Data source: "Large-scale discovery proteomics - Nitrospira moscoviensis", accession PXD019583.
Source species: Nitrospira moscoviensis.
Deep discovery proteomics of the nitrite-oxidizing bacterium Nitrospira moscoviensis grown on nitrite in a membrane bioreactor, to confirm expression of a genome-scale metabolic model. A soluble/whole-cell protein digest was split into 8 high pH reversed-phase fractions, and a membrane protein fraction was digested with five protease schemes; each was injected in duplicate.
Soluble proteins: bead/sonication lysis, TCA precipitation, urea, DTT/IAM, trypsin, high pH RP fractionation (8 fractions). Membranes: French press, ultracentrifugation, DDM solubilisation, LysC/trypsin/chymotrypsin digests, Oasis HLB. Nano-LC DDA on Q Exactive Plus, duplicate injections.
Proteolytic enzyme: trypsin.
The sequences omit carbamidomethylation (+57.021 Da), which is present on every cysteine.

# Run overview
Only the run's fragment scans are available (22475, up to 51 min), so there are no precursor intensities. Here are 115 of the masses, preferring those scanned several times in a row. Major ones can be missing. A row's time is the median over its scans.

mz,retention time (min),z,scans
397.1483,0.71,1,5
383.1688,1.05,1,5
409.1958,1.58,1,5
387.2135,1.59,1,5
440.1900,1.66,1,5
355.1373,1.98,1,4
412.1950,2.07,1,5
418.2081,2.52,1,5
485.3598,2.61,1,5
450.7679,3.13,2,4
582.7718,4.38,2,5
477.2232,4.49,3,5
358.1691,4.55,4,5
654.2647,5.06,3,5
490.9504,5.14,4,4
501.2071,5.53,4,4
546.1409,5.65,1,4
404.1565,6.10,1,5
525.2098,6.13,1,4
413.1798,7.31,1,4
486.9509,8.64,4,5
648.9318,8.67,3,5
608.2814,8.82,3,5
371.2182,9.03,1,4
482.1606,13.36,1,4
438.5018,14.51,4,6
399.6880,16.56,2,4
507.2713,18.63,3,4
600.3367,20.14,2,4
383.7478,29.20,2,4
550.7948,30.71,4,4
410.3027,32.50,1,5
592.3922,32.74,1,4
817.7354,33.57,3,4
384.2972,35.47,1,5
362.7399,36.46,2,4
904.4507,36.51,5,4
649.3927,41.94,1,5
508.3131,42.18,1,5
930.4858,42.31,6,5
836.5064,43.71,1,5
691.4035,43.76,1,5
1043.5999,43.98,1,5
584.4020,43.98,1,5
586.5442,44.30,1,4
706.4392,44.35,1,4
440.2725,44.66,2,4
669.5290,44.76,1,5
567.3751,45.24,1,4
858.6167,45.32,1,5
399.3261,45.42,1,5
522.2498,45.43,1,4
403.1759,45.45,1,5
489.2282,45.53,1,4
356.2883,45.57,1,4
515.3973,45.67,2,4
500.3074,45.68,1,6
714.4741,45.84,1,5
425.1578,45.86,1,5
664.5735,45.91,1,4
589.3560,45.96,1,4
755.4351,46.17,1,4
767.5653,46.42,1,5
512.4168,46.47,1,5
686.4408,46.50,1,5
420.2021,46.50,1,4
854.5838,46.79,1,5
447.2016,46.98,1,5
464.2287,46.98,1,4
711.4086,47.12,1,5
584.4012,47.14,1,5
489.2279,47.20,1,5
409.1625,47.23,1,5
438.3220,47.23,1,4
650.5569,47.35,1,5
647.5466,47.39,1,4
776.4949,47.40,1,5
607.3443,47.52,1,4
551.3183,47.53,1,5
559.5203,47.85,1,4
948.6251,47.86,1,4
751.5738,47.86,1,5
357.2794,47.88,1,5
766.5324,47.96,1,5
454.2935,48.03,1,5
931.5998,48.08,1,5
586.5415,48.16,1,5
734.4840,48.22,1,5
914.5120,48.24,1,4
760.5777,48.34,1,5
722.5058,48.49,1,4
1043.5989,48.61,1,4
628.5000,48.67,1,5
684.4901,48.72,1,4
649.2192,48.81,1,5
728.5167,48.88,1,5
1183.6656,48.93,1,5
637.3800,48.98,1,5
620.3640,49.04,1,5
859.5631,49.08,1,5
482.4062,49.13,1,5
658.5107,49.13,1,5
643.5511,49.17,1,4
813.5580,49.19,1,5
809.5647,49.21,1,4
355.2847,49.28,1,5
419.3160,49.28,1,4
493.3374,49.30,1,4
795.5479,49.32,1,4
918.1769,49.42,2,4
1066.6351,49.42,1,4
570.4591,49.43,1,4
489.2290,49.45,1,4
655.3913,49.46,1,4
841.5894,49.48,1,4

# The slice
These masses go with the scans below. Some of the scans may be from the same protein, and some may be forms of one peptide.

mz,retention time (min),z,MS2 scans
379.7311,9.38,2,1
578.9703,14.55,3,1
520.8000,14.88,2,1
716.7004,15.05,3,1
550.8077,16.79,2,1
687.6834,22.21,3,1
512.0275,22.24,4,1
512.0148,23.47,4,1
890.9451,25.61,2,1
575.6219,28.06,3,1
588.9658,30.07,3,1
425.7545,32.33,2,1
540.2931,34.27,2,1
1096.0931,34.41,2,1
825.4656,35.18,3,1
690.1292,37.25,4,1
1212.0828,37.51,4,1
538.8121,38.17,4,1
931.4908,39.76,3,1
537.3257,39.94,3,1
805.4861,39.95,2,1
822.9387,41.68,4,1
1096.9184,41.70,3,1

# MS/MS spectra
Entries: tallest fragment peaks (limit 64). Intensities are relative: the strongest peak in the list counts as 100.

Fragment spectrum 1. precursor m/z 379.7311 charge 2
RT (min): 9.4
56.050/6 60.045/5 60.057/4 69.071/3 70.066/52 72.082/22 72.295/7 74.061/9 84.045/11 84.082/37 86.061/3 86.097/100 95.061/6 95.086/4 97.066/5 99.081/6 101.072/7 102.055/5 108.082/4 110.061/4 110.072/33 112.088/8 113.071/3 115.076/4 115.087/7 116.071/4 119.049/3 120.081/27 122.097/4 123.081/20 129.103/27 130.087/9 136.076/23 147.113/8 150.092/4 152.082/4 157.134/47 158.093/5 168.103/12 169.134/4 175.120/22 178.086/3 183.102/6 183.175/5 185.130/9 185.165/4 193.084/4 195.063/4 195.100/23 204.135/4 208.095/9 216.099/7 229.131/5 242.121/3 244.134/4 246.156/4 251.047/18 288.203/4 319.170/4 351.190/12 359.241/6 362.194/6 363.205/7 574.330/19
ID: AISQLAR [85%]
From: Serine acetyltransferase (cysE, A0A0K2GG70)
Annotated peaks:
56.050/6 [?] 60.045/5 [immonium S] 60.057/4 [?] 69.071/3 [?] 70.066/52 [?] 72.082/22 [?] 72.295/7 [?] 74.061/9 [?] 84.045/11 [immonium Q-NH3] 84.082/37 [?] 86.061/3 [?] 86.097/100 [immonium L/I] 95.061/6 [?] 95.086/4 [?] 97.066/5 [?] 99.081/6 [?] 101.072/7 [immonium Q] 102.055/5 [?] 108.082/4 [?] 110.061/4 [?] 110.072/33 [?] 112.088/8 [immonium R-NH3] 113.071/3 [?] 115.076/4 [?] 115.087/7 [?] 116.071/4 [?] 119.049/3 [?] 120.081/27 [?] 122.097/4 [?] 123.081/20 [?] 129.103/27 [?] 130.087/9 [?] 136.076/23 [?] 147.113/8 [?] 150.092/4 [?] 152.082/4 [?] 157.134/47 [a2+] 158.093/5 [y1-NH3+] 168.103/12 [?] 169.134/4 [?] 175.120/22 [y1+] 178.086/3 [?] 183.102/6 [?] 183.175/5 [?] 185.130/9 [b2+] 185.165/4 [?] 193.084/4 [?] 195.063/4 [?] 195.100/23 [?] 204.135/4 [?] 208.095/9 [?] 216.099/7 [?] 229.131/5 [y2-NH3+] 242.121/3 [?] 244.134/4 [?] 246.156/4 [y2+] 251.047/18 [?] 288.203/4 [?] 319.170/4 [?] 351.190/12 [?] 359.241/6 [y3+] 362.194/6 [?] 363.205/7 [?] 574.330/19 [y5+]

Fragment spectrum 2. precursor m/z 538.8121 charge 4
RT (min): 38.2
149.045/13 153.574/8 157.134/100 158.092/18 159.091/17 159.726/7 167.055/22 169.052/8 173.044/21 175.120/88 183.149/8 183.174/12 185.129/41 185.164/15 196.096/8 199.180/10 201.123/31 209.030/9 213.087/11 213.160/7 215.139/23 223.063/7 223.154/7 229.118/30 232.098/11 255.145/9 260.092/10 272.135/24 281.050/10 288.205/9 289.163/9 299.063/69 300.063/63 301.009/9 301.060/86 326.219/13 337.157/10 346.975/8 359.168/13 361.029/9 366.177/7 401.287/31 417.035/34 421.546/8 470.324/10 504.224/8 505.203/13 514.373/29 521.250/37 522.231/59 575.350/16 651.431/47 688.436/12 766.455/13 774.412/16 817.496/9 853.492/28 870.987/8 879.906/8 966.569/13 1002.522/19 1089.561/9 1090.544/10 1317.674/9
ID: ALVEIFRDLEISDHLILR [99%]
From: Nucleotidyl transferase AbiEii/AbiGii toxin family protein (NITMOv2_3122, A0A0K2GEZ1)
Annotated peaks:
149.045/13 [?] 153.574/8 [?] 157.134/100 [a2+] 158.092/18 [y1-NH3+] 159.091/17 [?] 159.726/7 [?] 167.055/22 [?] 169.052/8 [?] 173.044/21 [?] 175.120/88 [y1+] 183.149/8 [?] 183.174/12 [?] 185.129/41 [b2+] 185.164/15 [?] 196.096/8 [?] 199.180/10 [?] 201.123/31 [?] 209.030/9 [?] 213.087/11 [?] 213.160/7 [?] 215.139/23 [?] 223.063/7 [?] 223.154/7 [?] 229.118/30 [?] 232.098/11 [?] 255.145/9 [?] 260.092/10 [?] 272.135/24 [?] 281.050/10 [?] 288.205/9 [y2+] 289.163/9 [?] 299.063/69 [?] 300.063/63 [?] 301.009/9 [?] 301.060/86 [?] 326.219/13 [y5++] 337.157/10 [?] 346.975/8 [?] 359.168/13 [?] 361.029/9 [?] 366.177/7 [internal DHL] 401.287/31 [y3+] 417.035/34 [?] 421.546/8 [?] 470.324/10 [?] 504.224/8 [?] 505.203/13 [?] 514.373/29 [y4+] 521.250/37 [?] 522.231/59 [?] 575.350/16 [?] 651.431/47 [y5+] 688.436/12 [?] 766.455/13 [y6+] 774.412/16 [?] 817.496/9 [?] 853.492/28 [y7+] 870.987/8 [?] 879.906/8 [?] 966.569/13 [y8+] 1002.522/19 [?] 1089.561/9 [?] 1090.544/10 [?] 1317.674/9 [?]

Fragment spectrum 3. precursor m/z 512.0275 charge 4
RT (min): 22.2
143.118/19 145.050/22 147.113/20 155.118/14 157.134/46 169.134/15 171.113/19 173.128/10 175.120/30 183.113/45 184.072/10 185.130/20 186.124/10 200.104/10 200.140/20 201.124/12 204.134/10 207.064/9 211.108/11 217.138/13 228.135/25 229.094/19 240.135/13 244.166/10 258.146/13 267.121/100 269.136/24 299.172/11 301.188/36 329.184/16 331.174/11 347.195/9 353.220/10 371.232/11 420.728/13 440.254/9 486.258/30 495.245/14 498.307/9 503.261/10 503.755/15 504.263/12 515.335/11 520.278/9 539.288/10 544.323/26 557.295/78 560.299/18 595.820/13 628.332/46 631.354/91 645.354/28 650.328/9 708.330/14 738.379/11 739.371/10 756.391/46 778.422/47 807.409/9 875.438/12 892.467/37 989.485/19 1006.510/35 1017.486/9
ID: KELDAAQVALNNFSSRPGK [99%]
From: Putative dihem cytochrome c (NITMOv2_0741, A0A0K2G990)
Annotated peaks:
143.118/19 [internal VA-CO] 145.050/22 [?] 147.113/20 [y1+] 155.118/14 [?] 157.134/46 [internal AL-CO] 169.134/15 [?] 171.113/19 [internal VA] 173.128/10 [?] 175.120/30 [?] 183.113/45 [?] 184.072/10 [?] 185.130/20 [internal AL] 186.124/10 [y2-H2O+] 200.104/10 [internal AQ] 200.140/20 [internal QV-CO] 201.124/12 [?] 204.134/10 [y2+] 207.064/9 [?] 211.108/11 [?] 217.138/13 [?] 228.135/25 [internal QV] 229.094/19 [internal NN] 240.135/13 [b2-H2O+] 244.166/10 [?] 258.146/13 [b2+] 267.121/100 [?] 269.136/24 [?] 299.172/11 [internal AQV] 301.188/36 [y3+] 329.184/16 [?] 331.174/11 [internal SSR] 347.195/9 [?] 353.220/10 [b3-H2O+] 371.232/11 [b3+] 420.728/13 [?] 440.254/9 [?] 486.258/30 [b4+] 495.245/14 [y9-NH3++] 498.307/9 [?] 503.261/10 [?] 503.755/15 [y9++] 504.263/12 [?] 515.335/11 [?] 520.278/9 [?] 539.288/10 [b5-H2O+] 544.323/26 [y5+] 557.295/78 [b5+] 560.299/18 [y10++] 595.820/13 [y11++] 628.332/46 [b6+] 631.354/91 [y6+] 645.354/28 [y12++] 650.328/9 [?] 708.330/14 [?] 738.379/11 [b7-H2O+] 739.371/10 [b7-NH3+] 756.391/46 [b7+] 778.422/47 [y7+] 807.409/9 [?] 875.438/12 [y8-NH3+] 892.467/37 [y8+] 989.485/19 [y9-NH3+] 1006.510/35 [y9+] 1017.486/9 [?]

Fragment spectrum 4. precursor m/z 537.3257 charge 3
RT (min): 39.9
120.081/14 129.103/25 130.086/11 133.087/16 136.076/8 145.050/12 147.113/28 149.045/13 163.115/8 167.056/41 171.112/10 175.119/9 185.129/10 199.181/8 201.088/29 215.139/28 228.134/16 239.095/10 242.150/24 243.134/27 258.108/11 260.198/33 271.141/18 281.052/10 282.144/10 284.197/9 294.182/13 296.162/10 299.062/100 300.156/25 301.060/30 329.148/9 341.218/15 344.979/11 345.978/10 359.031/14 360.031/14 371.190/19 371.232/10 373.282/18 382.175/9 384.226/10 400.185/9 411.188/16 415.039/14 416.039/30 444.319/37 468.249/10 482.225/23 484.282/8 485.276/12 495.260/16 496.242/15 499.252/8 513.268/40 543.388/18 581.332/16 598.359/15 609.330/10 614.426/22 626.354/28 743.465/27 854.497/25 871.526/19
ID: IEGVNLLQEAVAILK [99%]
From: AsmA domain-containing protein (NITMOv2_0201, A0A0K2G6P0)
Annotated peaks:
120.081/14 [?] 129.103/25 [y1-H2O+] 130.086/11 [y1-NH3+] 133.087/16 [?] 136.076/8 [?] 145.050/12 [?] 147.113/28 [y1+] 149.045/13 [?] 163.115/8 [?] 167.056/41 [?] 171.112/10 [?] 175.119/9 [?] 185.129/10 [?] 199.181/8 [?] 201.088/29 [?] 215.139/28 [a2+] 228.134/16 [?] 239.095/10 [?] 242.150/24 [internal AVA] 243.134/27 [b2+] 258.108/11 [?] 260.198/33 [y2+] 271.141/18 [internal GVN] 281.052/10 [?] 282.144/10 [b3-H2O+] 284.197/9 [internal VAI] 294.182/13 [?] 296.162/10 [?] 299.062/100 [?] 300.156/25 [b3+] 301.060/30 [?] 329.148/9 [internal QEA] 341.218/15 [internal NLL] 344.979/11 [?] 345.978/10 [?] 359.031/14 [?] 360.031/14 [?] 371.190/19 [?] 371.232/10 [?] 373.282/18 [y3+] 382.175/9 [?] 384.226/10 [internal GVNL] 400.185/9 [internal EGVN] 411.188/16 [?] 415.039/14 [?] 416.039/30 [?] 444.319/37 [y4+] 468.249/10 [?] 482.225/23 [?] 484.282/8 [?] 485.276/12 [a5+] 495.260/16 [b5-H2O+] 496.242/15 [b5-NH3+] 499.252/8 [?] 513.268/40 [b5+] 543.388/18 [y5+] 581.332/16 [?] 598.359/15 [a6+] 609.330/10 [b6-NH3+] 614.426/22 [y6+] 626.354/28 [b6+] 743.465/27 [y7+] 854.497/25 [y8-NH3+] 871.526/19 [y8+]

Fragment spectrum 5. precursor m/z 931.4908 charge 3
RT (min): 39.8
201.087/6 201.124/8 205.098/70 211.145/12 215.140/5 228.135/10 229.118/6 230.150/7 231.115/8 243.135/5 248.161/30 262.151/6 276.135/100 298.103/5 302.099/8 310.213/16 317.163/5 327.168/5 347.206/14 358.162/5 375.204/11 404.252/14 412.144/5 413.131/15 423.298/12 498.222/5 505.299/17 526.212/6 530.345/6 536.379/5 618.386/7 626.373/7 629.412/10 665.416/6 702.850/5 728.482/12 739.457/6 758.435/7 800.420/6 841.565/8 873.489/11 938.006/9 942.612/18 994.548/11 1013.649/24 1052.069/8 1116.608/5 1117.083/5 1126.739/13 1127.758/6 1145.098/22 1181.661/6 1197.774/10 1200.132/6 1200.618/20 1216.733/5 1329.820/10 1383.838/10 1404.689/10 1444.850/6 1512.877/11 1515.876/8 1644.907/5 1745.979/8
ID: GFAVQGEDLETEADLTLREVLTGVTK picked at isotope +1 [99%]
From: Chaperone protein DnaJ (dnaJ, A0A0K2GHP4)
Annotated peaks:
201.087/6 [internal EA] 201.124/8 [internal VT] 205.098/70 [b2+] 211.145/12 [?] 215.140/5 [internal LT] 228.135/10 [internal VQ] 229.118/6 [internal DL] 230.150/7 [y2-H2O+] 231.115/8 [?] 243.135/5 [internal LE] 248.161/30 [y2+] 262.151/6 [?] 276.135/100 [b3+] 298.103/5 [?] 302.099/8 [internal GED] 310.213/16 [?] 317.163/5 [?] 327.168/5 [?] 347.206/14 [a4+] 358.162/5 [internal EDL] 375.204/11 [b4+] 404.252/14 [y4+] 412.144/5 [?] 413.131/15 [?] 423.298/12 [?] 498.222/5 [?] 505.299/17 [y5+] 526.212/6 [?] 530.345/6 [?] 536.379/5 [?] 618.386/7 [y6+] 626.373/7 [?] 629.412/10 [?] 665.416/6 [y12++] 702.850/5 [?] 728.482/12 [?] 739.457/6 [?] 758.435/7 [y14++] 800.420/6 [?] 841.565/8 [?] 873.489/11 [y16++] 938.006/9 [y17++] 942.612/18 [?] 994.548/11 [y18++] 1013.649/24 [?] 1052.069/8 [y19++] 1116.608/5 [?] 1117.083/5 [?] 1126.739/13 [?] 1127.758/6 [?] 1145.098/22 [y21++] 1181.661/6 [?] 1197.774/10 [?] 1200.132/6 [y22-H2O++] 1200.618/20 [y22-NH3++] 1216.733/5 [y11+] 1329.820/10 [y12+] 1383.838/10 [?] 1404.689/10 [?] 1444.850/6 [y13+] 1512.877/11 [?] 1515.876/8 [y14+] 1644.907/5 [y15+] 1745.979/8 [y16+]

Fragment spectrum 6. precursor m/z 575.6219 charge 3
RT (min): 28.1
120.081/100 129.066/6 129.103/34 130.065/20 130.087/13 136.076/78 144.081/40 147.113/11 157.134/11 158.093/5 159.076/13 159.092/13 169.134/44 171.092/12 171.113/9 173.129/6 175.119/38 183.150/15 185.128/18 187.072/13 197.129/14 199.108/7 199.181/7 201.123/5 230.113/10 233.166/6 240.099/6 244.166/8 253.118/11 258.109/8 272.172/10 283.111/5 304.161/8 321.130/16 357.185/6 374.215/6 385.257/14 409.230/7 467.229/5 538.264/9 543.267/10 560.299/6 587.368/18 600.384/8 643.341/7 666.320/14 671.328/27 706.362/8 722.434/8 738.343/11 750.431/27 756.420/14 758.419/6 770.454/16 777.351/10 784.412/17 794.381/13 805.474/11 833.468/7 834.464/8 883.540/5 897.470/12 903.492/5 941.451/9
ID: REAWQLFQQAYER [99%]
From: Tetratricopeptide repeat protein (NITMOv2_0946, A0A0K2G8W4)
Annotated peaks:
120.081/100 [immonium F] 129.066/6 [?] 129.103/34 [?] 130.065/20 [?] 130.087/13 [?] 136.076/78 [immonium Y] 144.081/40 [?] 147.113/11 [?] 157.134/11 [?] 158.093/5 [y1-NH3+] 159.076/13 [?] 159.092/13 [immonium W] 169.134/44 [?] 171.092/12 [?] 171.113/9 [?] 173.129/6 [?] 175.119/38 [y1+] 183.150/15 [?] 185.128/18 [?] 187.072/13 [?] 197.129/14 [?] 199.108/7 [?] 199.181/7 [?] 201.123/5 [?] 230.113/10 [?] 233.166/6 [?] 240.099/6 [?] 244.166/8 [?] 253.118/11 [?] 258.109/8 [?] 272.172/10 [?] 283.111/5 [?] 304.161/8 [y2+] 321.130/16 [?] 357.185/6 [b3+] 374.215/6 [?] 385.257/14 [?] 409.230/7 [?] 467.229/5 [y3+] 538.264/9 [y4+] 543.267/10 [b4+] 560.299/6 [?] 587.368/18 [?] 600.384/8 [?] 643.341/7 [?] 666.320/14 [y5+] 671.328/27 [b5+] 706.362/8 [?] 722.434/8 [?] 738.343/11 [?] 750.431/27 [?] 756.420/14 [a6+] 758.419/6 [?] 770.454/16 [?] 777.351/10 [y6-NH3+] 784.412/17 [b6+] 794.381/13 [y6+] 805.474/11 [?] 833.468/7 [?] 834.464/8 [?] 883.540/5 [?] 897.470/12 [?] 903.492/5 [?] 941.451/9 [y7+]

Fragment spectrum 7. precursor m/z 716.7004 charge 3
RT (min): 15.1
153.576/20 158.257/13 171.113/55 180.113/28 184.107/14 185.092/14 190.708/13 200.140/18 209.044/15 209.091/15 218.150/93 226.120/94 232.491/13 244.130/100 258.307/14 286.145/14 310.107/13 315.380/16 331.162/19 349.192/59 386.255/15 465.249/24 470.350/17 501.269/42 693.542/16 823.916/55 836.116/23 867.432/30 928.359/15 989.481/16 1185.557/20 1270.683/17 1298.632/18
ID: unknown

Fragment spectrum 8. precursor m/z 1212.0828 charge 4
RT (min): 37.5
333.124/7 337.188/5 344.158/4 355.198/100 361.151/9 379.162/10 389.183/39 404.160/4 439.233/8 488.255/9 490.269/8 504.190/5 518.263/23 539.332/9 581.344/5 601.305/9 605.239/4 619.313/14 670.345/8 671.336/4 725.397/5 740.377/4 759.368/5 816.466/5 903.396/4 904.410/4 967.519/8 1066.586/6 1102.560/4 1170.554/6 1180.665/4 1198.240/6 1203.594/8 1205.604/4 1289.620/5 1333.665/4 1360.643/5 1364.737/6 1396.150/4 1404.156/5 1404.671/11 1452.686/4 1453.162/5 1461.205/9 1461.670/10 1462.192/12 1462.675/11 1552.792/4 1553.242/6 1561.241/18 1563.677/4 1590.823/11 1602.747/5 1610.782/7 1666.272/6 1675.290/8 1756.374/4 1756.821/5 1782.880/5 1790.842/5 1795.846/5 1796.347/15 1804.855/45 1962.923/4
ID: no peptide assigned

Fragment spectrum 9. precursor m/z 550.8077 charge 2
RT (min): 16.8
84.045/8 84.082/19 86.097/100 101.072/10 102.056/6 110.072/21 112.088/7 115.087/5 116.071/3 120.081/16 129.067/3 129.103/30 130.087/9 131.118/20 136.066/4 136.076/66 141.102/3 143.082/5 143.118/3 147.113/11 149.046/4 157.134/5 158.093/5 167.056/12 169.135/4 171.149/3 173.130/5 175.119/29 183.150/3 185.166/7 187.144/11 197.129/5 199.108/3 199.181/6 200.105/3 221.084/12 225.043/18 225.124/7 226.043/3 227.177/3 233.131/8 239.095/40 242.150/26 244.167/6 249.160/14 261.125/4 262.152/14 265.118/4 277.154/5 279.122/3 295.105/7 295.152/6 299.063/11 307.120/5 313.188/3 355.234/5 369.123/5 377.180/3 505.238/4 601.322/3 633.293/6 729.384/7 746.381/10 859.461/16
ID: LQLLQQDSR [99%]
From: Putative Surface antigen (D15) (NITMOv2_2887, A0A0K2GEB4)
Annotated peaks:
84.045/8 [immonium Q-NH3] 84.082/19 [?] 86.097/100 [immonium L/I] 101.072/10 [immonium Q] 102.056/6 [?] 110.072/21 [?] 112.088/7 [immonium R-NH3] 115.087/5 [?] 116.071/3 [?] 120.081/16 [?] 129.067/3 [?] 129.103/30 [?] 130.087/9 [?] 131.118/20 [?] 136.066/4 [?] 136.076/66 [?] 141.102/3 [?] 143.082/5 [?] 143.118/3 [?] 147.113/11 [?] 149.046/4 [?] 157.134/5 [?] 158.093/5 [y1-NH3+] 167.056/12 [?] 169.135/4 [?] 171.149/3 [?] 173.130/5 [?] 175.119/29 [y1+] 183.150/3 [?] 185.166/7 [?] 187.144/11 [?] 197.129/5 [?] 199.108/3 [?] 199.181/6 [?] 200.105/3 [?] 221.084/12 [?] 225.043/18 [?] 225.124/7 [b2-NH3+] 226.043/3 [?] 227.177/3 [?] 233.131/8 [?] 239.095/40 [?] 242.150/26 [b2+] 244.167/6 [?] 249.160/14 [?] 261.125/4 [?] 262.152/14 [y2+] 265.118/4 [?] 277.154/5 [?] 279.122/3 [?] 295.105/7 [?] 295.152/6 [?] 299.063/11 [?] 307.120/5 [?] 313.188/3 [?] 355.234/5 [b3+] 369.123/5 [?] 377.180/3 [y3+] 505.238/4 [y4+] 601.322/3 [?] 633.293/6 [y5+] 729.384/7 [?] 746.381/10 [y6+] 859.461/16 [y7+]

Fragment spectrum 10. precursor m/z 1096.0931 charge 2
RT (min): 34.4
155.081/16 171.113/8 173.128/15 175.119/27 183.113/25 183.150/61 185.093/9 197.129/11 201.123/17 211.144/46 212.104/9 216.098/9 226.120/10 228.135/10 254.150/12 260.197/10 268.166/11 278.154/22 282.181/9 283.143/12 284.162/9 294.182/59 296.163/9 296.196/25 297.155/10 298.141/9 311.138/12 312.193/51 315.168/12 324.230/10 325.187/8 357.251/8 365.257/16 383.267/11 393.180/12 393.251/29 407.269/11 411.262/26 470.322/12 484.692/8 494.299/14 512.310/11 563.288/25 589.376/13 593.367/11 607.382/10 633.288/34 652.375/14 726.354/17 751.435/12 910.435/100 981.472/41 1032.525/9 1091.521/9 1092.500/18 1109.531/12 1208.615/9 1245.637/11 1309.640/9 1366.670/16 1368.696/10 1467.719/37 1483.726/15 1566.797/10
ID: VTLPLTVTGTVQAPSYGLDMK [98%]
From: AsmA domain-containing protein (NITMOv2_0201, A0A0K2G6P0)
Annotated peaks:
155.081/16 [?] 171.113/8 [internal GL] 173.128/15 [a2+] 175.119/27 [?] 183.113/25 [b2-H2O+] 183.150/61 [internal LP-CO] 185.093/9 [internal PS] 197.129/11 [?] 201.123/17 [b2+] 211.144/46 [internal LP] 212.104/9 [?] 216.098/9 [?] 226.120/10 [?] 228.135/10 [internal VQ] 254.150/12 [?] 260.197/10 [?] 268.166/11 [?] 278.154/22 [y2+] 282.181/9 [?] 283.143/12 [?] 284.162/9 [?] 294.182/59 [internal TLP-H2O] 296.163/9 [?] 296.196/25 [b3-H2O+] 297.155/10 [internal QAP] 298.141/9 [?] 311.138/12 [?] 312.193/51 [internal TLP] 315.168/12 [?] 324.230/10 [internal LPL] 325.187/8 [?] 357.251/8 [?] 365.257/16 [?] 383.267/11 [a4+] 393.180/12 [y3+] 393.251/29 [b4-H2O+] 407.269/11 [?] 411.262/26 [b4+] 470.322/12 [?] 484.692/8 [?] 494.299/14 [?] 512.310/11 [internal PLTVT] 563.288/25 [y5+] 589.376/13 [?] 593.367/11 [?] 607.382/10 [b6-H2O+] 633.288/34 [internal PSYGLD] 652.375/14 [?] 726.354/17 [y6+] 751.435/12 [?] 910.435/100 [y8+] 981.472/41 [y9+] 1032.525/9 [?] 1091.521/9 [y10-H2O+] 1092.500/18 [y10-NH3+] 1109.531/12 [y10+] 1208.615/9 [y11+] 1245.637/11 [?] 1309.640/9 [y12+] 1366.670/16 [y13+] 1368.696/10 [?] 1467.719/37 [y14+] 1483.726/15 [?] 1566.797/10 [y15+]

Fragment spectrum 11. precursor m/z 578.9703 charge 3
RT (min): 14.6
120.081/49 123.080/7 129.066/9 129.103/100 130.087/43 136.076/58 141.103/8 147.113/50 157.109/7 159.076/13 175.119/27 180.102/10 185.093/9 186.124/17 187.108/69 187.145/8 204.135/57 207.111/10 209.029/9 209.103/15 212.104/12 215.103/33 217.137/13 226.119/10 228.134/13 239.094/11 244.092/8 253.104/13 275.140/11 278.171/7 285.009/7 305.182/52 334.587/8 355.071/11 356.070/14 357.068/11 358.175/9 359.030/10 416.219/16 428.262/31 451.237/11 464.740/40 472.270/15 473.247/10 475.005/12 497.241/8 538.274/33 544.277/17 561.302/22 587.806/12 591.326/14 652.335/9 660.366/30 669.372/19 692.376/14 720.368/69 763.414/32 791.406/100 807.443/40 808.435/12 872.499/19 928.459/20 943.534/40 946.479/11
ID: RGTIYEAHFVQQTGK [99%]
From: Lipoprotein (NITMOv2_1120, A0A0K2G9A4)
Annotated peaks:
120.081/49 [immonium F] 123.080/7 [?] 129.066/9 [?] 129.103/100 [y1-H2O+] 130.087/43 [y1-NH3+] 136.076/58 [immonium Y] 141.103/8 [?] 147.113/50 [y1+] 157.109/7 [?] 159.076/13 [internal GT] 175.119/27 [?] 180.102/10 [?] 185.093/9 [?] 186.124/17 [y2-H2O+] 187.108/69 [y2-NH3+] 187.145/8 [?] 204.135/57 [y2+] 207.111/10 [?] 209.029/9 [?] 209.103/15 [internal AH] 212.104/12 [?] 215.103/33 [?] 217.137/13 [?] 226.119/10 [?] 228.134/13 [internal VQ] 239.094/11 [?] 244.092/8 [?] 253.104/13 [?] 275.140/11 [?] 278.171/7 [?] 285.009/7 [?] 305.182/52 [y3+] 334.587/8 [?] 355.071/11 [?] 356.070/14 [?] 357.068/11 [?] 358.175/9 [internal QQT] 359.030/10 [?] 416.219/16 [y4-NH3+] 428.262/31 [b4+] 451.237/11 [?] 464.740/40 [b8++] 472.270/15 [?] 473.247/10 [?] 475.005/12 [?] 497.241/8 [?] 538.274/33 [b9++] 544.277/17 [y5-NH3+] 561.302/22 [y5+] 587.806/12 [b10++] 591.326/14 [b5+] 652.335/9 [?] 660.366/30 [y6+] 669.372/19 [?] 692.376/14 [a6+] 720.368/69 [b6+] 763.414/32 [a7+] 791.406/100 [b7+] 807.443/40 [y7+] 808.435/12 [?] 872.499/19 [?] 928.459/20 [b8+] 943.534/40 [?] 946.479/11 [?]

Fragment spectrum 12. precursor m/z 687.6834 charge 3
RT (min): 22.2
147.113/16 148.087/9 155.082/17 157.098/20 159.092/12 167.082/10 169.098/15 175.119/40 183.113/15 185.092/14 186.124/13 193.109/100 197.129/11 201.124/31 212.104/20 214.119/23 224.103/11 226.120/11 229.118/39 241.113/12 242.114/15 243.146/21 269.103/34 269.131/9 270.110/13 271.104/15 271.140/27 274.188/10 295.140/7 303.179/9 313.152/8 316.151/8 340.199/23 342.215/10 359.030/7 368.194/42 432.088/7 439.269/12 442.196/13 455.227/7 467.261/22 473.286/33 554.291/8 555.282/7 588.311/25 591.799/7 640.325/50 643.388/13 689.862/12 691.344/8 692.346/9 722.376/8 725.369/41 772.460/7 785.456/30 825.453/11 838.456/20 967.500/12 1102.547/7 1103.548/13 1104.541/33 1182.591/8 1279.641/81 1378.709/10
ID: IDSPGGGVVPSQEIHDAVQR [99%]
From: Putative Peptidase S49, signal peptide peptidase SppA (NITMOv2_0360, A0A0K2G741)
Annotated peaks:
147.113/16 [?] 148.087/9 [?] 155.082/17 [?] 157.098/20 [?] 159.092/12 [?] 167.082/10 [?] 169.098/15 [?] 175.119/40 [y1+] 183.113/15 [?] 185.092/14 [?] 186.124/13 [?] 193.109/100 [?] 197.129/11 [?] 201.124/31 [a2+] 212.104/20 [internal PGG] 214.119/23 [internal GGV] 224.103/11 [internal SPG-H2O] 226.120/11 [?] 229.118/39 [b2+] 241.113/12 [?] 242.114/15 [internal SPG] 243.146/21 [?] 269.103/34 [?] 269.131/9 [?] 270.110/13 [?] 271.104/15 [?] 271.140/27 [internal GGGV] 274.188/10 [?] 295.140/7 [internal PSQ-H2O] 303.179/9 [y2+] 313.152/8 [internal PSQ] 316.151/8 [b3+] 340.199/23 [?] 342.215/10 [?] 359.030/7 [?] 368.194/42 [internal PGGGV] 432.088/7 [?] 439.269/12 [?] 442.196/13 [internal PSQE] 455.227/7 [?] 467.261/22 [internal PGGGVV] 473.286/33 [y4+] 554.291/8 [?] 555.282/7 [internal PSQEI] 588.311/25 [y5+] 591.799/7 [y10++] 640.325/50 [y11++] 643.388/13 [?] 689.862/12 [y12++] 691.344/8 [?] 692.346/9 [?] 722.376/8 [?] 725.369/41 [y6+] 772.460/7 [?] 785.456/30 [?] 825.453/11 [?] 838.456/20 [y7+] 967.500/12 [y8+] 1102.547/7 [?] 1103.548/13 [?] 1104.541/33 [?] 1182.591/8 [y10+] 1279.641/81 [y11+] 1378.709/10 [y12+]

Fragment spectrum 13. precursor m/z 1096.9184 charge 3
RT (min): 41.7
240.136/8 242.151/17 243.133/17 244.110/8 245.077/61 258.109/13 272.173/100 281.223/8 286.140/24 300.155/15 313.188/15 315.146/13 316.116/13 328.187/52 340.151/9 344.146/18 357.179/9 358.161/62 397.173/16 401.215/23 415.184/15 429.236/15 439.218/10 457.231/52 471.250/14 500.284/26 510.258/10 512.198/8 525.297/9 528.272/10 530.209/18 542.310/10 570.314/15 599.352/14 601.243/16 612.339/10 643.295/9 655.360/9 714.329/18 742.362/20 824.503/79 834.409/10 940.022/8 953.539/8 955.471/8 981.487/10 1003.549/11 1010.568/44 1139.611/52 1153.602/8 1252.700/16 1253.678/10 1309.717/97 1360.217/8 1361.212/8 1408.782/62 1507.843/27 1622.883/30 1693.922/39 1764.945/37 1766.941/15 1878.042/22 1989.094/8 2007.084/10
ID: LVDELGDLEDAIQLAADVVGIEGEPKVVEPR [99%]
From: Putative Peptidase S49, signal peptide peptidase SppA (NITMOv2_0360, A0A0K2G741)
Annotated peaks:
240.136/8 [?] 242.151/17 [internal IQ] 243.133/17 [internal EL] 244.110/8 [?] 245.077/61 [internal DE] 258.109/13 [internal AAD] 272.173/100 [y2+] 281.223/8 [?] 286.140/24 [internal LGD] 300.155/15 [internal ELG] 313.188/15 [internal AIQ] 315.146/13 [?] 316.116/13 [internal EDA] 328.187/52 [b3+] 340.151/9 [internal DEL-H2O] 344.146/18 [internal VDE] 357.179/9 [internal AADV] 358.161/62 [internal DEL] 397.173/16 [?] 401.215/23 [y3+] 415.184/15 [internal DELG] 429.236/15 [a4+] 439.218/10 [b4-H2O+] 457.231/52 [b4+] 471.250/14 [?] 500.284/26 [y4+] 510.258/10 [?] 512.198/8 [?] 525.297/9 [?] 528.272/10 [?] 530.209/18 [?] 542.310/10 [?] 570.314/15 [b5+] 599.352/14 [y5+] 601.243/16 [?] 612.339/10 [?] 643.295/9 [?] 655.360/9 [y12++] 714.329/18 [?] 742.362/20 [b7+] 824.503/79 [y7+] 834.409/10 [?] 940.022/8 [?] 953.539/8 [y8+] 955.471/8 [?] 981.487/10 [?] 1003.549/11 [y19++] 1010.568/44 [y9+] 1139.611/52 [y10+] 1153.602/8 [?] 1252.700/16 [y11+] 1253.678/10 [?] 1309.717/97 [y12+] 1360.217/8 [y26++] 1361.212/8 [?] 1408.782/62 [y13+] 1507.843/27 [y14+] 1622.883/30 [y15+] 1693.922/39 [y16+] 1764.945/37 [y17+] 1766.941/15 [?] 1878.042/22 [y18+] 1989.094/8 [?] 2007.084/10 [?]

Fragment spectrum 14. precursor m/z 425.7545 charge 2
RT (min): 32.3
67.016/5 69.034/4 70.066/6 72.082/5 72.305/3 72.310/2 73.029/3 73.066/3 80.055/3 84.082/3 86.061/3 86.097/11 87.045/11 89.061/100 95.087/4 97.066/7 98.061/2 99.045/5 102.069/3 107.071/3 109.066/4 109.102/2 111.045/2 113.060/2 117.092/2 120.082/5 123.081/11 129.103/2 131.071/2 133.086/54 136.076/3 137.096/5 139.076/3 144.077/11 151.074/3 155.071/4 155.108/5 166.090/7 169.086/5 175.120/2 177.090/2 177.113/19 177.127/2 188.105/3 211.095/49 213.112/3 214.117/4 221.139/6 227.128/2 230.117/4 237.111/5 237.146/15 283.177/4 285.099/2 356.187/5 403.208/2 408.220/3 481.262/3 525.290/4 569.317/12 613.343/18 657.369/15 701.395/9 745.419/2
ID: no confident match

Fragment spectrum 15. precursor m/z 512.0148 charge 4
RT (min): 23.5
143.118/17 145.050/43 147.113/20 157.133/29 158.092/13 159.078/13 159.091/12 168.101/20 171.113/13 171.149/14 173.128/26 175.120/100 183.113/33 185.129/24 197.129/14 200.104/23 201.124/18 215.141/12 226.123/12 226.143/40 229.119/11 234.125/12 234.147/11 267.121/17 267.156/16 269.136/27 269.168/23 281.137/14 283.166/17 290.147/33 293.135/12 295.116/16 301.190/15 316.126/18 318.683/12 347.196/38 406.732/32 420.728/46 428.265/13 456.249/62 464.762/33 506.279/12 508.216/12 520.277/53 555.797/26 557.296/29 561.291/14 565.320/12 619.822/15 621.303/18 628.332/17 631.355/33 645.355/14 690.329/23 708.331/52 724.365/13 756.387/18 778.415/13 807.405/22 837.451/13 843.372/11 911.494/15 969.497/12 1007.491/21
ID: no reliable match

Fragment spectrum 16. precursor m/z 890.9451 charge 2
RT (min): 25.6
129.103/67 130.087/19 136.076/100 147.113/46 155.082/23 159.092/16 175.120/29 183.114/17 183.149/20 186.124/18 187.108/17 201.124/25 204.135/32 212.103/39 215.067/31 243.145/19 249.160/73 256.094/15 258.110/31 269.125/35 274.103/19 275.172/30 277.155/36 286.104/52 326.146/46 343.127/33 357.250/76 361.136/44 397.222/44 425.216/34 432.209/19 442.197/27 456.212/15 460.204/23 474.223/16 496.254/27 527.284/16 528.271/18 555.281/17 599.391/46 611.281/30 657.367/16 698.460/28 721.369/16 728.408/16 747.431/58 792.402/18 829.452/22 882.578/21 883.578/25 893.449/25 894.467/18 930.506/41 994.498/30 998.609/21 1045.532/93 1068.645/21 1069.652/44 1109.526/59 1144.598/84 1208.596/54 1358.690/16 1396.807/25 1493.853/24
ID: LSGTDVVDTTATM[+15.9949]ALNR [99%]
From: Large ribosomal subunit protein bL35 (rpmI, A0A0K2G751)
Annotated peaks:
129.103/67 [?] 130.087/19 [?] 136.076/100 [?] 147.113/46 [?] 155.082/23 [?] 159.092/16 [?] 175.120/29 [y1+] 183.114/17 [b2-H2O+] 183.149/20 [?] 186.124/18 [?] 187.108/17 [?] 201.124/25 [b2+] 204.135/32 [?] 212.103/39 [?] 215.067/31 [?] 243.145/19 [?] 249.160/73 [?] 256.094/15 [?] 258.110/31 [?] 269.125/35 [?] 274.103/19 [?] 275.172/30 [?] 277.155/36 [?] 286.104/52 [?] 326.146/46 [?] 343.127/33 [?] 357.250/76 [?] 361.136/44 [?] 397.222/44 [?] 425.216/34 [?] 432.209/19 [?] 442.197/27 [?] 456.212/15 [b5-H2O+] 460.204/23 [?] 474.223/16 [b5+] 496.254/27 [?] 527.284/16 [?] 528.271/18 [?] 555.281/17 [b6-H2O+] 599.391/46 [?] 611.281/30 [?] 657.367/16 [y6-CH4SO+] 698.460/28 [?] 721.369/16 [y6+] 728.408/16 [y7-CH4SO+] 747.431/58 [?] 792.402/18 [y7+] 829.452/22 [y8-CH4SO+] 882.578/21 [?] 883.578/25 [?] 893.449/25 [y8+] 894.467/18 [?] 930.506/41 [y9-CH4SO+] 994.498/30 [y9+] 998.609/21 [?] 1045.532/93 [y10-CH4SO+] 1068.645/21 [?] 1069.652/44 [?] 1109.526/59 [y10+] 1144.598/84 [y11-CH4SO+] 1208.596/54 [y11+] 1358.690/16 [y13-CH4SO+] 1396.807/25 [?] 1493.853/24 [?]

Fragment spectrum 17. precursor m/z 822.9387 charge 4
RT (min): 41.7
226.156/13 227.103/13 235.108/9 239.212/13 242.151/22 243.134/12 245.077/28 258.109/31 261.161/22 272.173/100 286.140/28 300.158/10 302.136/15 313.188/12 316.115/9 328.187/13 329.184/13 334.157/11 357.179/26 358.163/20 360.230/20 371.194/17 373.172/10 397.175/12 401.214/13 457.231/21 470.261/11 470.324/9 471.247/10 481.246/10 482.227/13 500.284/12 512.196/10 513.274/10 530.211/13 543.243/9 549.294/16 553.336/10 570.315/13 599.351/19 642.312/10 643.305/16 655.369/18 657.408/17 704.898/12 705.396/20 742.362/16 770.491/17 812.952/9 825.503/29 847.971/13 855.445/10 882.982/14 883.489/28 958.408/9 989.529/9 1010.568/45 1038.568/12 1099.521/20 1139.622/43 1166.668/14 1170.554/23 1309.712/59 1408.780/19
Same neutral mass as scan 13, at another charge and at about the same time. Shared peaks include scan 13's y2+, y3+, y4+, y5+, y9+, y12+, y12++ and y13+.
ID: LVDELGDLEDAIQLAADVVGIEGEPKVVEPR [99%]
From: Putative Peptidase S49, signal peptide peptidase SppA (NITMOv2_0360, A0A0K2G741)
Annotated peaks:
226.156/13 [internal PK] 227.103/13 [internal EP] 235.108/9 [?] 239.212/13 [?] 242.151/22 [internal IQ] 243.134/12 [internal EL] 245.077/28 [internal DE] 258.109/31 [internal AAD] 261.161/22 [?] 272.173/100 [y2+] 286.140/28 [internal LGD] 300.158/10 [internal ELG] 302.136/15 [?] 313.188/12 [internal AIQ] 316.115/9 [internal EDA] 328.187/13 [b3+] 329.184/13 [?] 334.157/11 [?] 357.179/26 [internal AADV] 358.163/20 [internal DEL] 360.230/20 [?] 371.194/17 [internal LAAD] 373.172/10 [?] 397.175/12 [?] 401.214/13 [y3+] 457.231/21 [b4+] 470.261/11 [y13+++] 470.324/9 [?] 471.247/10 [?] 481.246/10 [?] 482.227/13 [?] 500.284/12 [y4+] 512.196/10 [?] 513.274/10 [?] 530.211/13 [?] 543.243/9 [?] 549.294/16 [?] 553.336/10 [internal PKVVE] 570.315/13 [b5+] 599.351/19 [y5+] 642.312/10 [?] 643.305/16 [?] 655.369/18 [y12++] 657.408/17 [?] 704.898/12 [y13++] 705.396/20 [y13++ isotope] 742.362/16 [b7+] 770.491/17 [?] 812.952/9 [?] 825.503/29 [?] 847.971/13 [?] 855.445/10 [b8+] 882.982/14 [y17++] 883.489/28 [y17++ isotope] 958.408/9 [?] 989.529/9 [?] 1010.568/45 [y9+] 1038.568/12 [?] 1099.521/20 [b10+] 1139.622/43 [?] 1166.668/14 [?] 1170.554/23 [b11+] 1309.712/59 [y12+] 1408.780/19 [y13+]

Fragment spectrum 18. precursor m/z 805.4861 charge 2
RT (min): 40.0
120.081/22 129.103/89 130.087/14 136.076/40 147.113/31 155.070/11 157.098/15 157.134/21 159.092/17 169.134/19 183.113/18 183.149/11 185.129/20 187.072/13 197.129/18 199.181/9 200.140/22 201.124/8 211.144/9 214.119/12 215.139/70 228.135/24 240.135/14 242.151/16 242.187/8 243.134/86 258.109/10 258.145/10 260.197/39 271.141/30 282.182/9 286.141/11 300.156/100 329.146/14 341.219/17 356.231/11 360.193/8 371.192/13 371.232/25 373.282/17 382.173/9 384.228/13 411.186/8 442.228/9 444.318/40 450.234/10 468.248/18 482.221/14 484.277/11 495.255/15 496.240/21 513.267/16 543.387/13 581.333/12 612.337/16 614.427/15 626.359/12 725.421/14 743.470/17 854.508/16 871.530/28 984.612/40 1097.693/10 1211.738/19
The same neutral mass as scan 4, in a different charge state and at about the same time. The peaks in common include that scan's y1+, y2+, y3+, y4+, y5+, y6+, y7+ and y8+.
ID: IEGVNLLQEAVAILK [99%]
From: AsmA domain-containing protein (NITMOv2_0201, A0A0K2G6P0)
Annotated peaks:
120.081/22 [?] 129.103/89 [y1-H2O+] 130.087/14 [y1-NH3+] 136.076/40 [?] 147.113/31 [y1+] 155.070/11 [?] 157.098/15 [internal GV] 157.134/21 [internal AI-CO] 159.092/17 [?] 169.134/19 [?] 183.113/18 [?] 183.149/11 [?] 185.129/20 [internal AI] 187.072/13 [internal EG] 197.129/18 [?] 199.181/9 [?] 200.140/22 [internal NL-CO] 201.124/8 [?] 211.144/9 [?] 214.119/12 [internal VN] 215.139/70 [a2+] 228.135/24 [internal NL] 240.135/14 [?] 242.151/16 [internal LQ] 242.187/8 [y2-H2O+] 243.134/86 [b2+] 258.109/10 [internal QE] 258.145/10 [?] 260.197/39 [y2+] 271.141/30 [internal GVN] 282.182/9 [?] 286.141/11 [internal EGV] 300.156/100 [b3+] 329.146/14 [internal QEA] 341.219/17 [internal NLL] 356.231/11 [?] 360.193/8 [?] 371.192/13 [internal LQE] 371.232/25 [?] 373.282/17 [y3+] 382.173/9 [?] 384.228/13 [internal GVNL] 411.186/8 [?] 442.228/9 [internal LQEA] 444.318/40 [y4+] 450.234/10 [?] 468.248/18 [?] 482.221/14 [?] 484.277/11 [internal LLQE] 495.255/15 [b5-H2O+] 496.240/21 [b5-NH3+] 513.267/16 [b5+] 543.387/13 [y5+] 581.333/12 [?] 612.337/16 [?] 614.427/15 [y6+] 626.359/12 [?] 725.421/14 [?] 743.470/17 [y7+] 854.508/16 [y8-NH3+] 871.530/28 [y8+] 984.612/40 [y9+] 1097.693/10 [y10+] 1211.738/19 [y11+]

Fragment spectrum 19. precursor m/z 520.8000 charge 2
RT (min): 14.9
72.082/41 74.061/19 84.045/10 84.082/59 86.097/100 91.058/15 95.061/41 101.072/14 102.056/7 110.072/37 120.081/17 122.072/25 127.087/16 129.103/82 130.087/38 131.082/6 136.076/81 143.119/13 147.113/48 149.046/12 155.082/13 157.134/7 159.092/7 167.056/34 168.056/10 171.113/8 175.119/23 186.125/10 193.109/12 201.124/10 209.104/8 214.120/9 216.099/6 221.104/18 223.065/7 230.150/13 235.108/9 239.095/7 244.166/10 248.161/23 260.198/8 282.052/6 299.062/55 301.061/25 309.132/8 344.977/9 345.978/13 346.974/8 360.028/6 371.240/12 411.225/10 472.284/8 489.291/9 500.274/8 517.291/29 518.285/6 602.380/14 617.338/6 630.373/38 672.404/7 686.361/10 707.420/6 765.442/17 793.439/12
ID: RFNVLYTK [98%]
From: Putative Cytochrome c biogenesis protein CcsA (NITMOv2_1771, A0A0K2GB44)
Annotated peaks:
72.082/41 [immonium V] 74.061/19 [immonium T] 84.045/10 [?] 84.082/59 [immonium K-NH3] 86.097/100 [immonium L/I] 91.058/15 [?] 95.061/41 [?] 101.072/14 [?] 102.056/7 [?] 110.072/37 [?] 120.081/17 [immonium F] 122.072/25 [?] 127.087/16 [?] 129.103/82 [y1-H2O+] 130.087/38 [y1-NH3+] 131.082/6 [?] 136.076/81 [immonium Y] 143.119/13 [?] 147.113/48 [y1+] 149.046/12 [?] 155.082/13 [?] 157.134/7 [?] 159.092/7 [?] 167.056/34 [?] 168.056/10 [?] 171.113/8 [?] 175.119/23 [?] 186.125/10 [?] 193.109/12 [?] 201.124/10 [?] 209.104/8 [?] 214.120/9 [?] 216.099/6 [?] 221.104/18 [?] 223.065/7 [?] 230.150/13 [y2-H2O+] 235.108/9 [?] 239.095/7 [?] 244.166/10 [?] 248.161/23 [y2+] 260.198/8 [?] 282.052/6 [?] 299.062/55 [?] 301.061/25 [?] 309.132/8 [?] 344.977/9 [?] 345.978/13 [?] 346.974/8 [?] 360.028/6 [?] 371.240/12 [?] 411.225/10 [y3+] 472.284/8 [?] 489.291/9 [a4+] 500.274/8 [?] 517.291/29 [b4+] 518.285/6 [?] 602.380/14 [a5+] 617.338/6 [?] 630.373/38 [b5+] 672.404/7 [?] 686.361/10 [?] 707.420/6 [?] 765.442/17 [a6+] 793.439/12 [b6+]

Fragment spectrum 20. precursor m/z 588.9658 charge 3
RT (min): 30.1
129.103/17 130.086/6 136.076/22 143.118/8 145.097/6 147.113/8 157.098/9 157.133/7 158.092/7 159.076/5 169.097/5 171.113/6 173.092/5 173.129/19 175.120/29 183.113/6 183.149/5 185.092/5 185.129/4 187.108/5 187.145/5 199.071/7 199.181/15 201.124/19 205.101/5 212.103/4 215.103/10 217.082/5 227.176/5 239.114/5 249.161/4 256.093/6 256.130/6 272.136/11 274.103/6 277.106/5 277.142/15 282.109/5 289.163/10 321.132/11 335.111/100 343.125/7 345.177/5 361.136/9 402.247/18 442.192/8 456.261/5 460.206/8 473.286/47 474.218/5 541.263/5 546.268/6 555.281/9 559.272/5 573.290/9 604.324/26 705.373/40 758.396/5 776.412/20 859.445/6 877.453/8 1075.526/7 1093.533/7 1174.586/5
Against scan 16, this peptide measures about 16.00 Da lighter. Shared peaks include scan 16's b2+, b5+ and y1+. Moved by the same mass: scan 16's y6+ to 705.373, y7+ to 776.412, y8+ to 877.453, y10+ to 1093.533.
ID: LSGTDVVDTTATMALNR [99%]
From: Large ribosomal subunit protein bL35 (rpmI, A0A0K2G751)
Annotated peaks:
129.103/17 [?] 130.086/6 [?] 136.076/22 [?] 143.118/8 [?] 145.097/6 [internal TA-CO] 147.113/8 [?] 157.098/9 [?] 157.133/7 [internal AL-CO] 158.092/7 [y1-NH3+] 159.076/5 [internal GT] 169.097/5 [?] 171.113/6 [?] 173.092/5 [internal TA] 173.129/19 [a2+] 175.120/29 [y1+] 183.113/6 [b2-H2O+] 183.149/5 [?] 185.092/5 [?] 185.129/4 [internal AL] 187.108/5 [internal DV-CO] 187.145/5 [?] 199.071/7 [internal TD-H2O] 199.181/15 [?] 201.124/19 [b2+] 205.101/5 [?] 212.103/4 [?] 215.103/10 [internal DV] 217.082/5 [internal TD] 227.176/5 [?] 239.114/5 [?] 249.161/4 [?] 256.093/6 [internal GTD-H2O] 256.130/6 [?] 272.136/11 [y2-NH3+] 274.103/6 [internal GTD] 277.106/5 [?] 277.142/15 [?] 282.109/5 [?] 289.163/10 [y2+] 321.132/11 [?] 335.111/100 [?] 343.125/7 [?] 345.177/5 [?] 361.136/9 [internal SGTD] 402.247/18 [y3+] 442.192/8 [?] 456.261/5 [y4-NH3+] 460.206/8 [?] 473.286/47 [y4+] 474.218/5 [b5+] 541.263/5 [?] 546.268/6 [?] 555.281/9 [b6-H2O+] 559.272/5 [?] 573.290/9 [b6+] 604.324/26 [y5+] 705.373/40 [y6+] 758.396/5 [y7-H2O+] 776.412/20 [y7+] 859.445/6 [y8-H2O+] 877.453/8 [y8+] 1075.526/7 [y10-H2O+] 1093.533/7 [y10+] 1174.586/5 [y11-H2O+]

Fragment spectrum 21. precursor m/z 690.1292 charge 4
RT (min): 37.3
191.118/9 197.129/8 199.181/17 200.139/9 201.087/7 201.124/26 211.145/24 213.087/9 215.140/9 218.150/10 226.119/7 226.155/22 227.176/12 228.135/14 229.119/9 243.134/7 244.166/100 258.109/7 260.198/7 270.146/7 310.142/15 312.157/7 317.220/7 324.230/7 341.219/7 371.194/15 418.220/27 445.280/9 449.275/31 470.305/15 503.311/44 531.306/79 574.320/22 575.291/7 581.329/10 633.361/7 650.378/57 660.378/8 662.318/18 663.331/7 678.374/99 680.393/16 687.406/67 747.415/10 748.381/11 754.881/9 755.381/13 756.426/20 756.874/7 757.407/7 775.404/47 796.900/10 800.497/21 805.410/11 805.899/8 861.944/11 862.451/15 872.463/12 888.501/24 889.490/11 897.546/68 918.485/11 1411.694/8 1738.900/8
ID: RFNLFPPDYQERPPSLIDTLLPK picked at isotope +1 [60%]
From: Putative Efflux transporter, membrane fusion protein (NITMOv2_4292, A0A0K2GIH5), if the peptide is right
Annotated peaks:
191.118/9 [?] 197.129/8 [?] 199.181/17 [?] 200.139/9 [?] 201.087/7 [?] 201.124/26 [?] 211.145/24 [?] 213.087/9 [?] 215.140/9 [?] 218.150/10 [?] 226.119/7 [?] 226.155/22 [y2-H2O+] 227.176/12 [?] 228.135/14 [?] 229.119/9 [?] 243.134/7 [?] 244.166/100 [y2+] 258.109/7 [?] 260.198/7 [?] 270.146/7 [?] 310.142/15 [internal PPD] 312.157/7 [?] 317.220/7 [?] 324.230/7 [internal LLP] 341.219/7 [?] 371.194/15 [?] 418.220/27 [b3+] 445.280/9 [?] 449.275/31 [?] 470.305/15 [?] 503.311/44 [a4+] 531.306/79 [b4+] 574.320/22 [?] 575.291/7 [?] 581.329/10 [?] 633.361/7 [?] 650.378/57 [a5+] 660.378/8 [?] 662.318/18 [?] 663.331/7 [?] 678.374/99 [b5+] 680.393/16 [?] 687.406/67 [?] 747.415/10 [?] 748.381/11 [?] 754.881/9 [?] 755.381/13 [?] 756.426/20 [?] 756.874/7 [?] 757.407/7 [?] 775.404/47 [?] 796.900/10 [?] 800.497/21 [?] 805.410/11 [?] 805.899/8 [?] 861.944/11 [?] 862.451/15 [?] 872.463/12 [?] 888.501/24 [?] 889.490/11 [?] 897.546/68 [?] 918.485/11 [?] 1411.694/8 [?] 1738.900/8 [?]

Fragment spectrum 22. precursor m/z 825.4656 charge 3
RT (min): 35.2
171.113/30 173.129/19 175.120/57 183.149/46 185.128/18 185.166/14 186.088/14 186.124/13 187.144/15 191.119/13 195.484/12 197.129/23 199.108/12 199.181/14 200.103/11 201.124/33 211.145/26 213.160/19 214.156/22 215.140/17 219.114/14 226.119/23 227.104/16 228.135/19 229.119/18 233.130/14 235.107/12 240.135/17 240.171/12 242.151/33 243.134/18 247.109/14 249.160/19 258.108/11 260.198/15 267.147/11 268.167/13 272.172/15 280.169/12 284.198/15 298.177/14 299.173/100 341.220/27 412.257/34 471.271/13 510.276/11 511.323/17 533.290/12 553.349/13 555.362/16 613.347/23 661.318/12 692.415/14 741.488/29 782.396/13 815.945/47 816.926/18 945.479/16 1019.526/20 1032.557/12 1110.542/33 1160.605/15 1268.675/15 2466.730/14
ID: AVQLVVGPLSLEGADHM[+15.9949]PGITLLK [90%]
From: Uncharacterized protein (NITMOv2_3817, A0A0K2GHU9)
Annotated peaks:
171.113/30 [b2+] 173.129/19 [?] 175.120/57 [?] 183.149/46 [?] 185.128/18 [?] 185.166/14 [?] 186.088/14 [?] 186.124/13 [?] 187.144/15 [y3++] 191.119/13 [?] 195.484/12 [?] 197.129/23 [?] 199.108/12 [?] 199.181/14 [?] 200.103/11 [?] 201.124/33 [?] 211.145/26 [?] 213.160/19 [?] 214.156/22 [?] 215.140/17 [?] 219.114/14 [?] 226.119/23 [?] 227.104/16 [?] 228.135/19 [?] 229.119/18 [?] 233.130/14 [?] 235.107/12 [?] 240.135/17 [?] 240.171/12 [?] 242.151/33 [?] 243.134/18 [?] 247.109/14 [?] 249.160/19 [?] 258.108/11 [?] 260.198/15 [y2+] 267.147/11 [?] 268.167/13 [?] 272.172/15 [?] 280.169/12 [?] 284.198/15 [?] 298.177/14 [?] 299.173/100 [b3+] 341.220/27 [?] 412.257/34 [b4+] 471.271/13 [?] 510.276/11 [?] 511.323/17 [b5+] 533.290/12 [?] 553.349/13 [?] 555.362/16 [?] 613.347/23 [?] 661.318/12 [?] 692.415/14 [?] 741.488/29 [y7+] 782.396/13 [?] 815.945/47 [?] 816.926/18 [?] 945.479/16 [?] 1019.526/20 [?] 1032.557/12 [?] 1110.542/33 [?] 1160.605/15 [?] 1268.675/15 [y12+] 2466.730/14 [?]

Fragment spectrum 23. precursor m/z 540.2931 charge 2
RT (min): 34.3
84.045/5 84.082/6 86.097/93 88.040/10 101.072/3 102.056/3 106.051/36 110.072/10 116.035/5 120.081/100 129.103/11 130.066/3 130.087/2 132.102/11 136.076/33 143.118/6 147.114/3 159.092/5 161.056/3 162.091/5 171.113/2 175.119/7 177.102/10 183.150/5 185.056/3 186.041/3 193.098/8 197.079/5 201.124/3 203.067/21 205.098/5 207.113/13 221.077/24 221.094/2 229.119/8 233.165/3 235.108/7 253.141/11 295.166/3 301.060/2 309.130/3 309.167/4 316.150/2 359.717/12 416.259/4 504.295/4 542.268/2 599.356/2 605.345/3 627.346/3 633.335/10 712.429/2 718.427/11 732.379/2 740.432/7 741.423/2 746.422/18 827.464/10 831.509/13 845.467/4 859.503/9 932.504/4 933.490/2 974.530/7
ID: FSIRELLDS [99%]
From: Putative Peptidase S49, signal peptide peptidase SppA (NITMOv2_0360, A0A0K2G741)
Annotated peaks:
84.045/5 [immonium E-H2O] 84.082/6 [?] 86.097/93 [immonium L/I] 88.040/10 [y1-H2O+] 101.072/3 [?] 102.056/3 [immonium E] 106.051/36 [y1+] 110.072/10 [?] 116.035/5 [?] 120.081/100 [immonium F] 129.103/11 [?] 130.066/3 [?] 130.087/2 [?] 132.102/11 [?] 136.076/33 [?] 143.118/6 [?] 147.114/3 [?] 159.092/5 [?] 161.056/3 [?] 162.091/5 [?] 171.113/2 [?] 175.119/7 [?] 177.102/10 [?] 183.150/5 [?] 185.056/3 [?] 186.041/3 [?] 193.098/8 [?] 197.079/5 [?] 201.124/3 [internal SI] 203.067/21 [y2-H2O+] 205.098/5 [?] 207.113/13 [a2+] 221.077/24 [y2+] 221.094/2 [?] 229.119/8 [internal LD] 233.165/3 [?] 235.108/7 [b2+] 253.141/11 [?] 295.166/3 [?] 301.060/2 [?] 309.130/3 [?] 309.167/4 [?] 316.150/2 [y3-H2O+] 359.717/12 [?] 416.259/4 [?] 504.295/4 [b4+] 542.268/2 [?] 599.356/2 [?] 605.345/3 [?] 627.346/3 [?] 633.335/10 [b5+] 712.429/2 [?] 718.427/11 [a6+] 732.379/2 [y6+] 740.432/7 [?] 741.423/2 [?] 746.422/18 [b6+] 827.464/10 [y7-H2O+] 831.509/13 [a7+] 845.467/4 [y7+] 859.503/9 [b7+] 932.504/4 [y8+] 933.490/2 [?] 974.530/7 [b8+]

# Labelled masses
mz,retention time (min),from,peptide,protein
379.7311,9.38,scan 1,AISQLAR,cysE
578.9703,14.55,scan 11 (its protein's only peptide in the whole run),RGTIYEAHFVQQTGK,Lipoprotein (A0A0K2G9A4) (rests on one peptide)
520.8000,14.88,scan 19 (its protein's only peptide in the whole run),RFNVLYTK,Putative Cytochrome c biogenesis protein CcsA (A0A0K2GB44) (rests on one peptide)
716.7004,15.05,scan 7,unknown,-
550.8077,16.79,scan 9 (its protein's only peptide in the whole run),LQLLQQDSR,Putative Surface antigen (D15) (A0A0K2GEB4) (rests on one peptide)
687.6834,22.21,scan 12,IDSPGGGVVPSQEIHDAVQR,"Putative Peptidase S49, signal peptide peptidase SppA (A0A0K2G741)"
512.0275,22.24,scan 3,KELDAAQVALNNFSSRPGK,Putative dihem cytochrome c (A0A0K2G990)
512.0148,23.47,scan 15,unknown,-
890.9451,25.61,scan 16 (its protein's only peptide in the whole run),LSGTDVVDTTATM[+15.9949]ALNR,rpmI (rests on one peptide)
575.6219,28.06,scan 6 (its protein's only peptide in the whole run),REAWQLFQQAYER,Tetratricopeptide repeat protein (A0A0K2G8W4) (rests on one peptide)
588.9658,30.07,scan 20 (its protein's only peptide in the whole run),LSGTDVVDTTATMALNR,rpmI (rests on one peptide)
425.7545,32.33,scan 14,unknown,-
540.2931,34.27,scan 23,FSIRELLDS,"Putative Peptidase S49, signal peptide peptidase SppA (A0A0K2G741)"
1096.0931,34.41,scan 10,VTLPLTVTGTVQAPSYGLDMK,AsmA domain-containing protein (A0A0K2G6P0)
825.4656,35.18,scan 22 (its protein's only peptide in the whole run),AVQLVVGPLSLEGADHM[+15.9949]PGITLLK,Uncharacterized protein (A0A0K2GHU9) (rests on one peptide)
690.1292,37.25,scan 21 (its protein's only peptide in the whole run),RFNLFPPDYQERPPSLIDTLLPK picked at isotope +1 (uncertain),"Putative Efflux transporter, membrane fusion protein (A0A0K2GIH5), if the peptide is right (rests on one peptide)"
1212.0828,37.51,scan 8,unknown,-
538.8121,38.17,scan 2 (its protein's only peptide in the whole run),ALVEIFRDLEISDHLILR,Nucleotidyl transferase AbiEii/AbiGii toxin family protein (A0A0K2GEZ1) (rests on one peptide)
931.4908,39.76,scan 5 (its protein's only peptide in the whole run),GFAVQGEDLETEADLTLREVLTGVTK picked at isotope +1,dnaJ (rests on one peptide)
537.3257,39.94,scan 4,IEGVNLLQEAVAILK,AsmA domain-containing protein (A0A0K2G6P0)
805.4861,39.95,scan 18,IEGVNLLQEAVAILK,AsmA domain-containing protein (A0A0K2G6P0)
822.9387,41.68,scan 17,LVDELGDLEDAIQLAADVVGIEGEPKVVEPR,"Putative Peptidase S49, signal peptide peptidase SppA (A0A0K2G741)"
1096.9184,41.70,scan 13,LVDELGDLEDAIQLAADVVGIEGEPKVVEPR,"Putative Peptidase S49, signal peptide peptidase SppA (A0A0K2G741)"

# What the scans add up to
- Scans 4, 10 and 18: 2 peptides of AsmA domain-containing protein (NITMOv2_0201, A0A0K2G6P0). These scans cover residues 384-398 and 484-504 of its 549 residues.
- Scans 12, 13, 17 and 23: 3 peptides of Putative Peptidase S49, signal peptide peptidase SppA (NITMOv2_0360, A0A0K2G741). These scans cover residues 84-103, 236-266 and 269-277 of its 300 residues.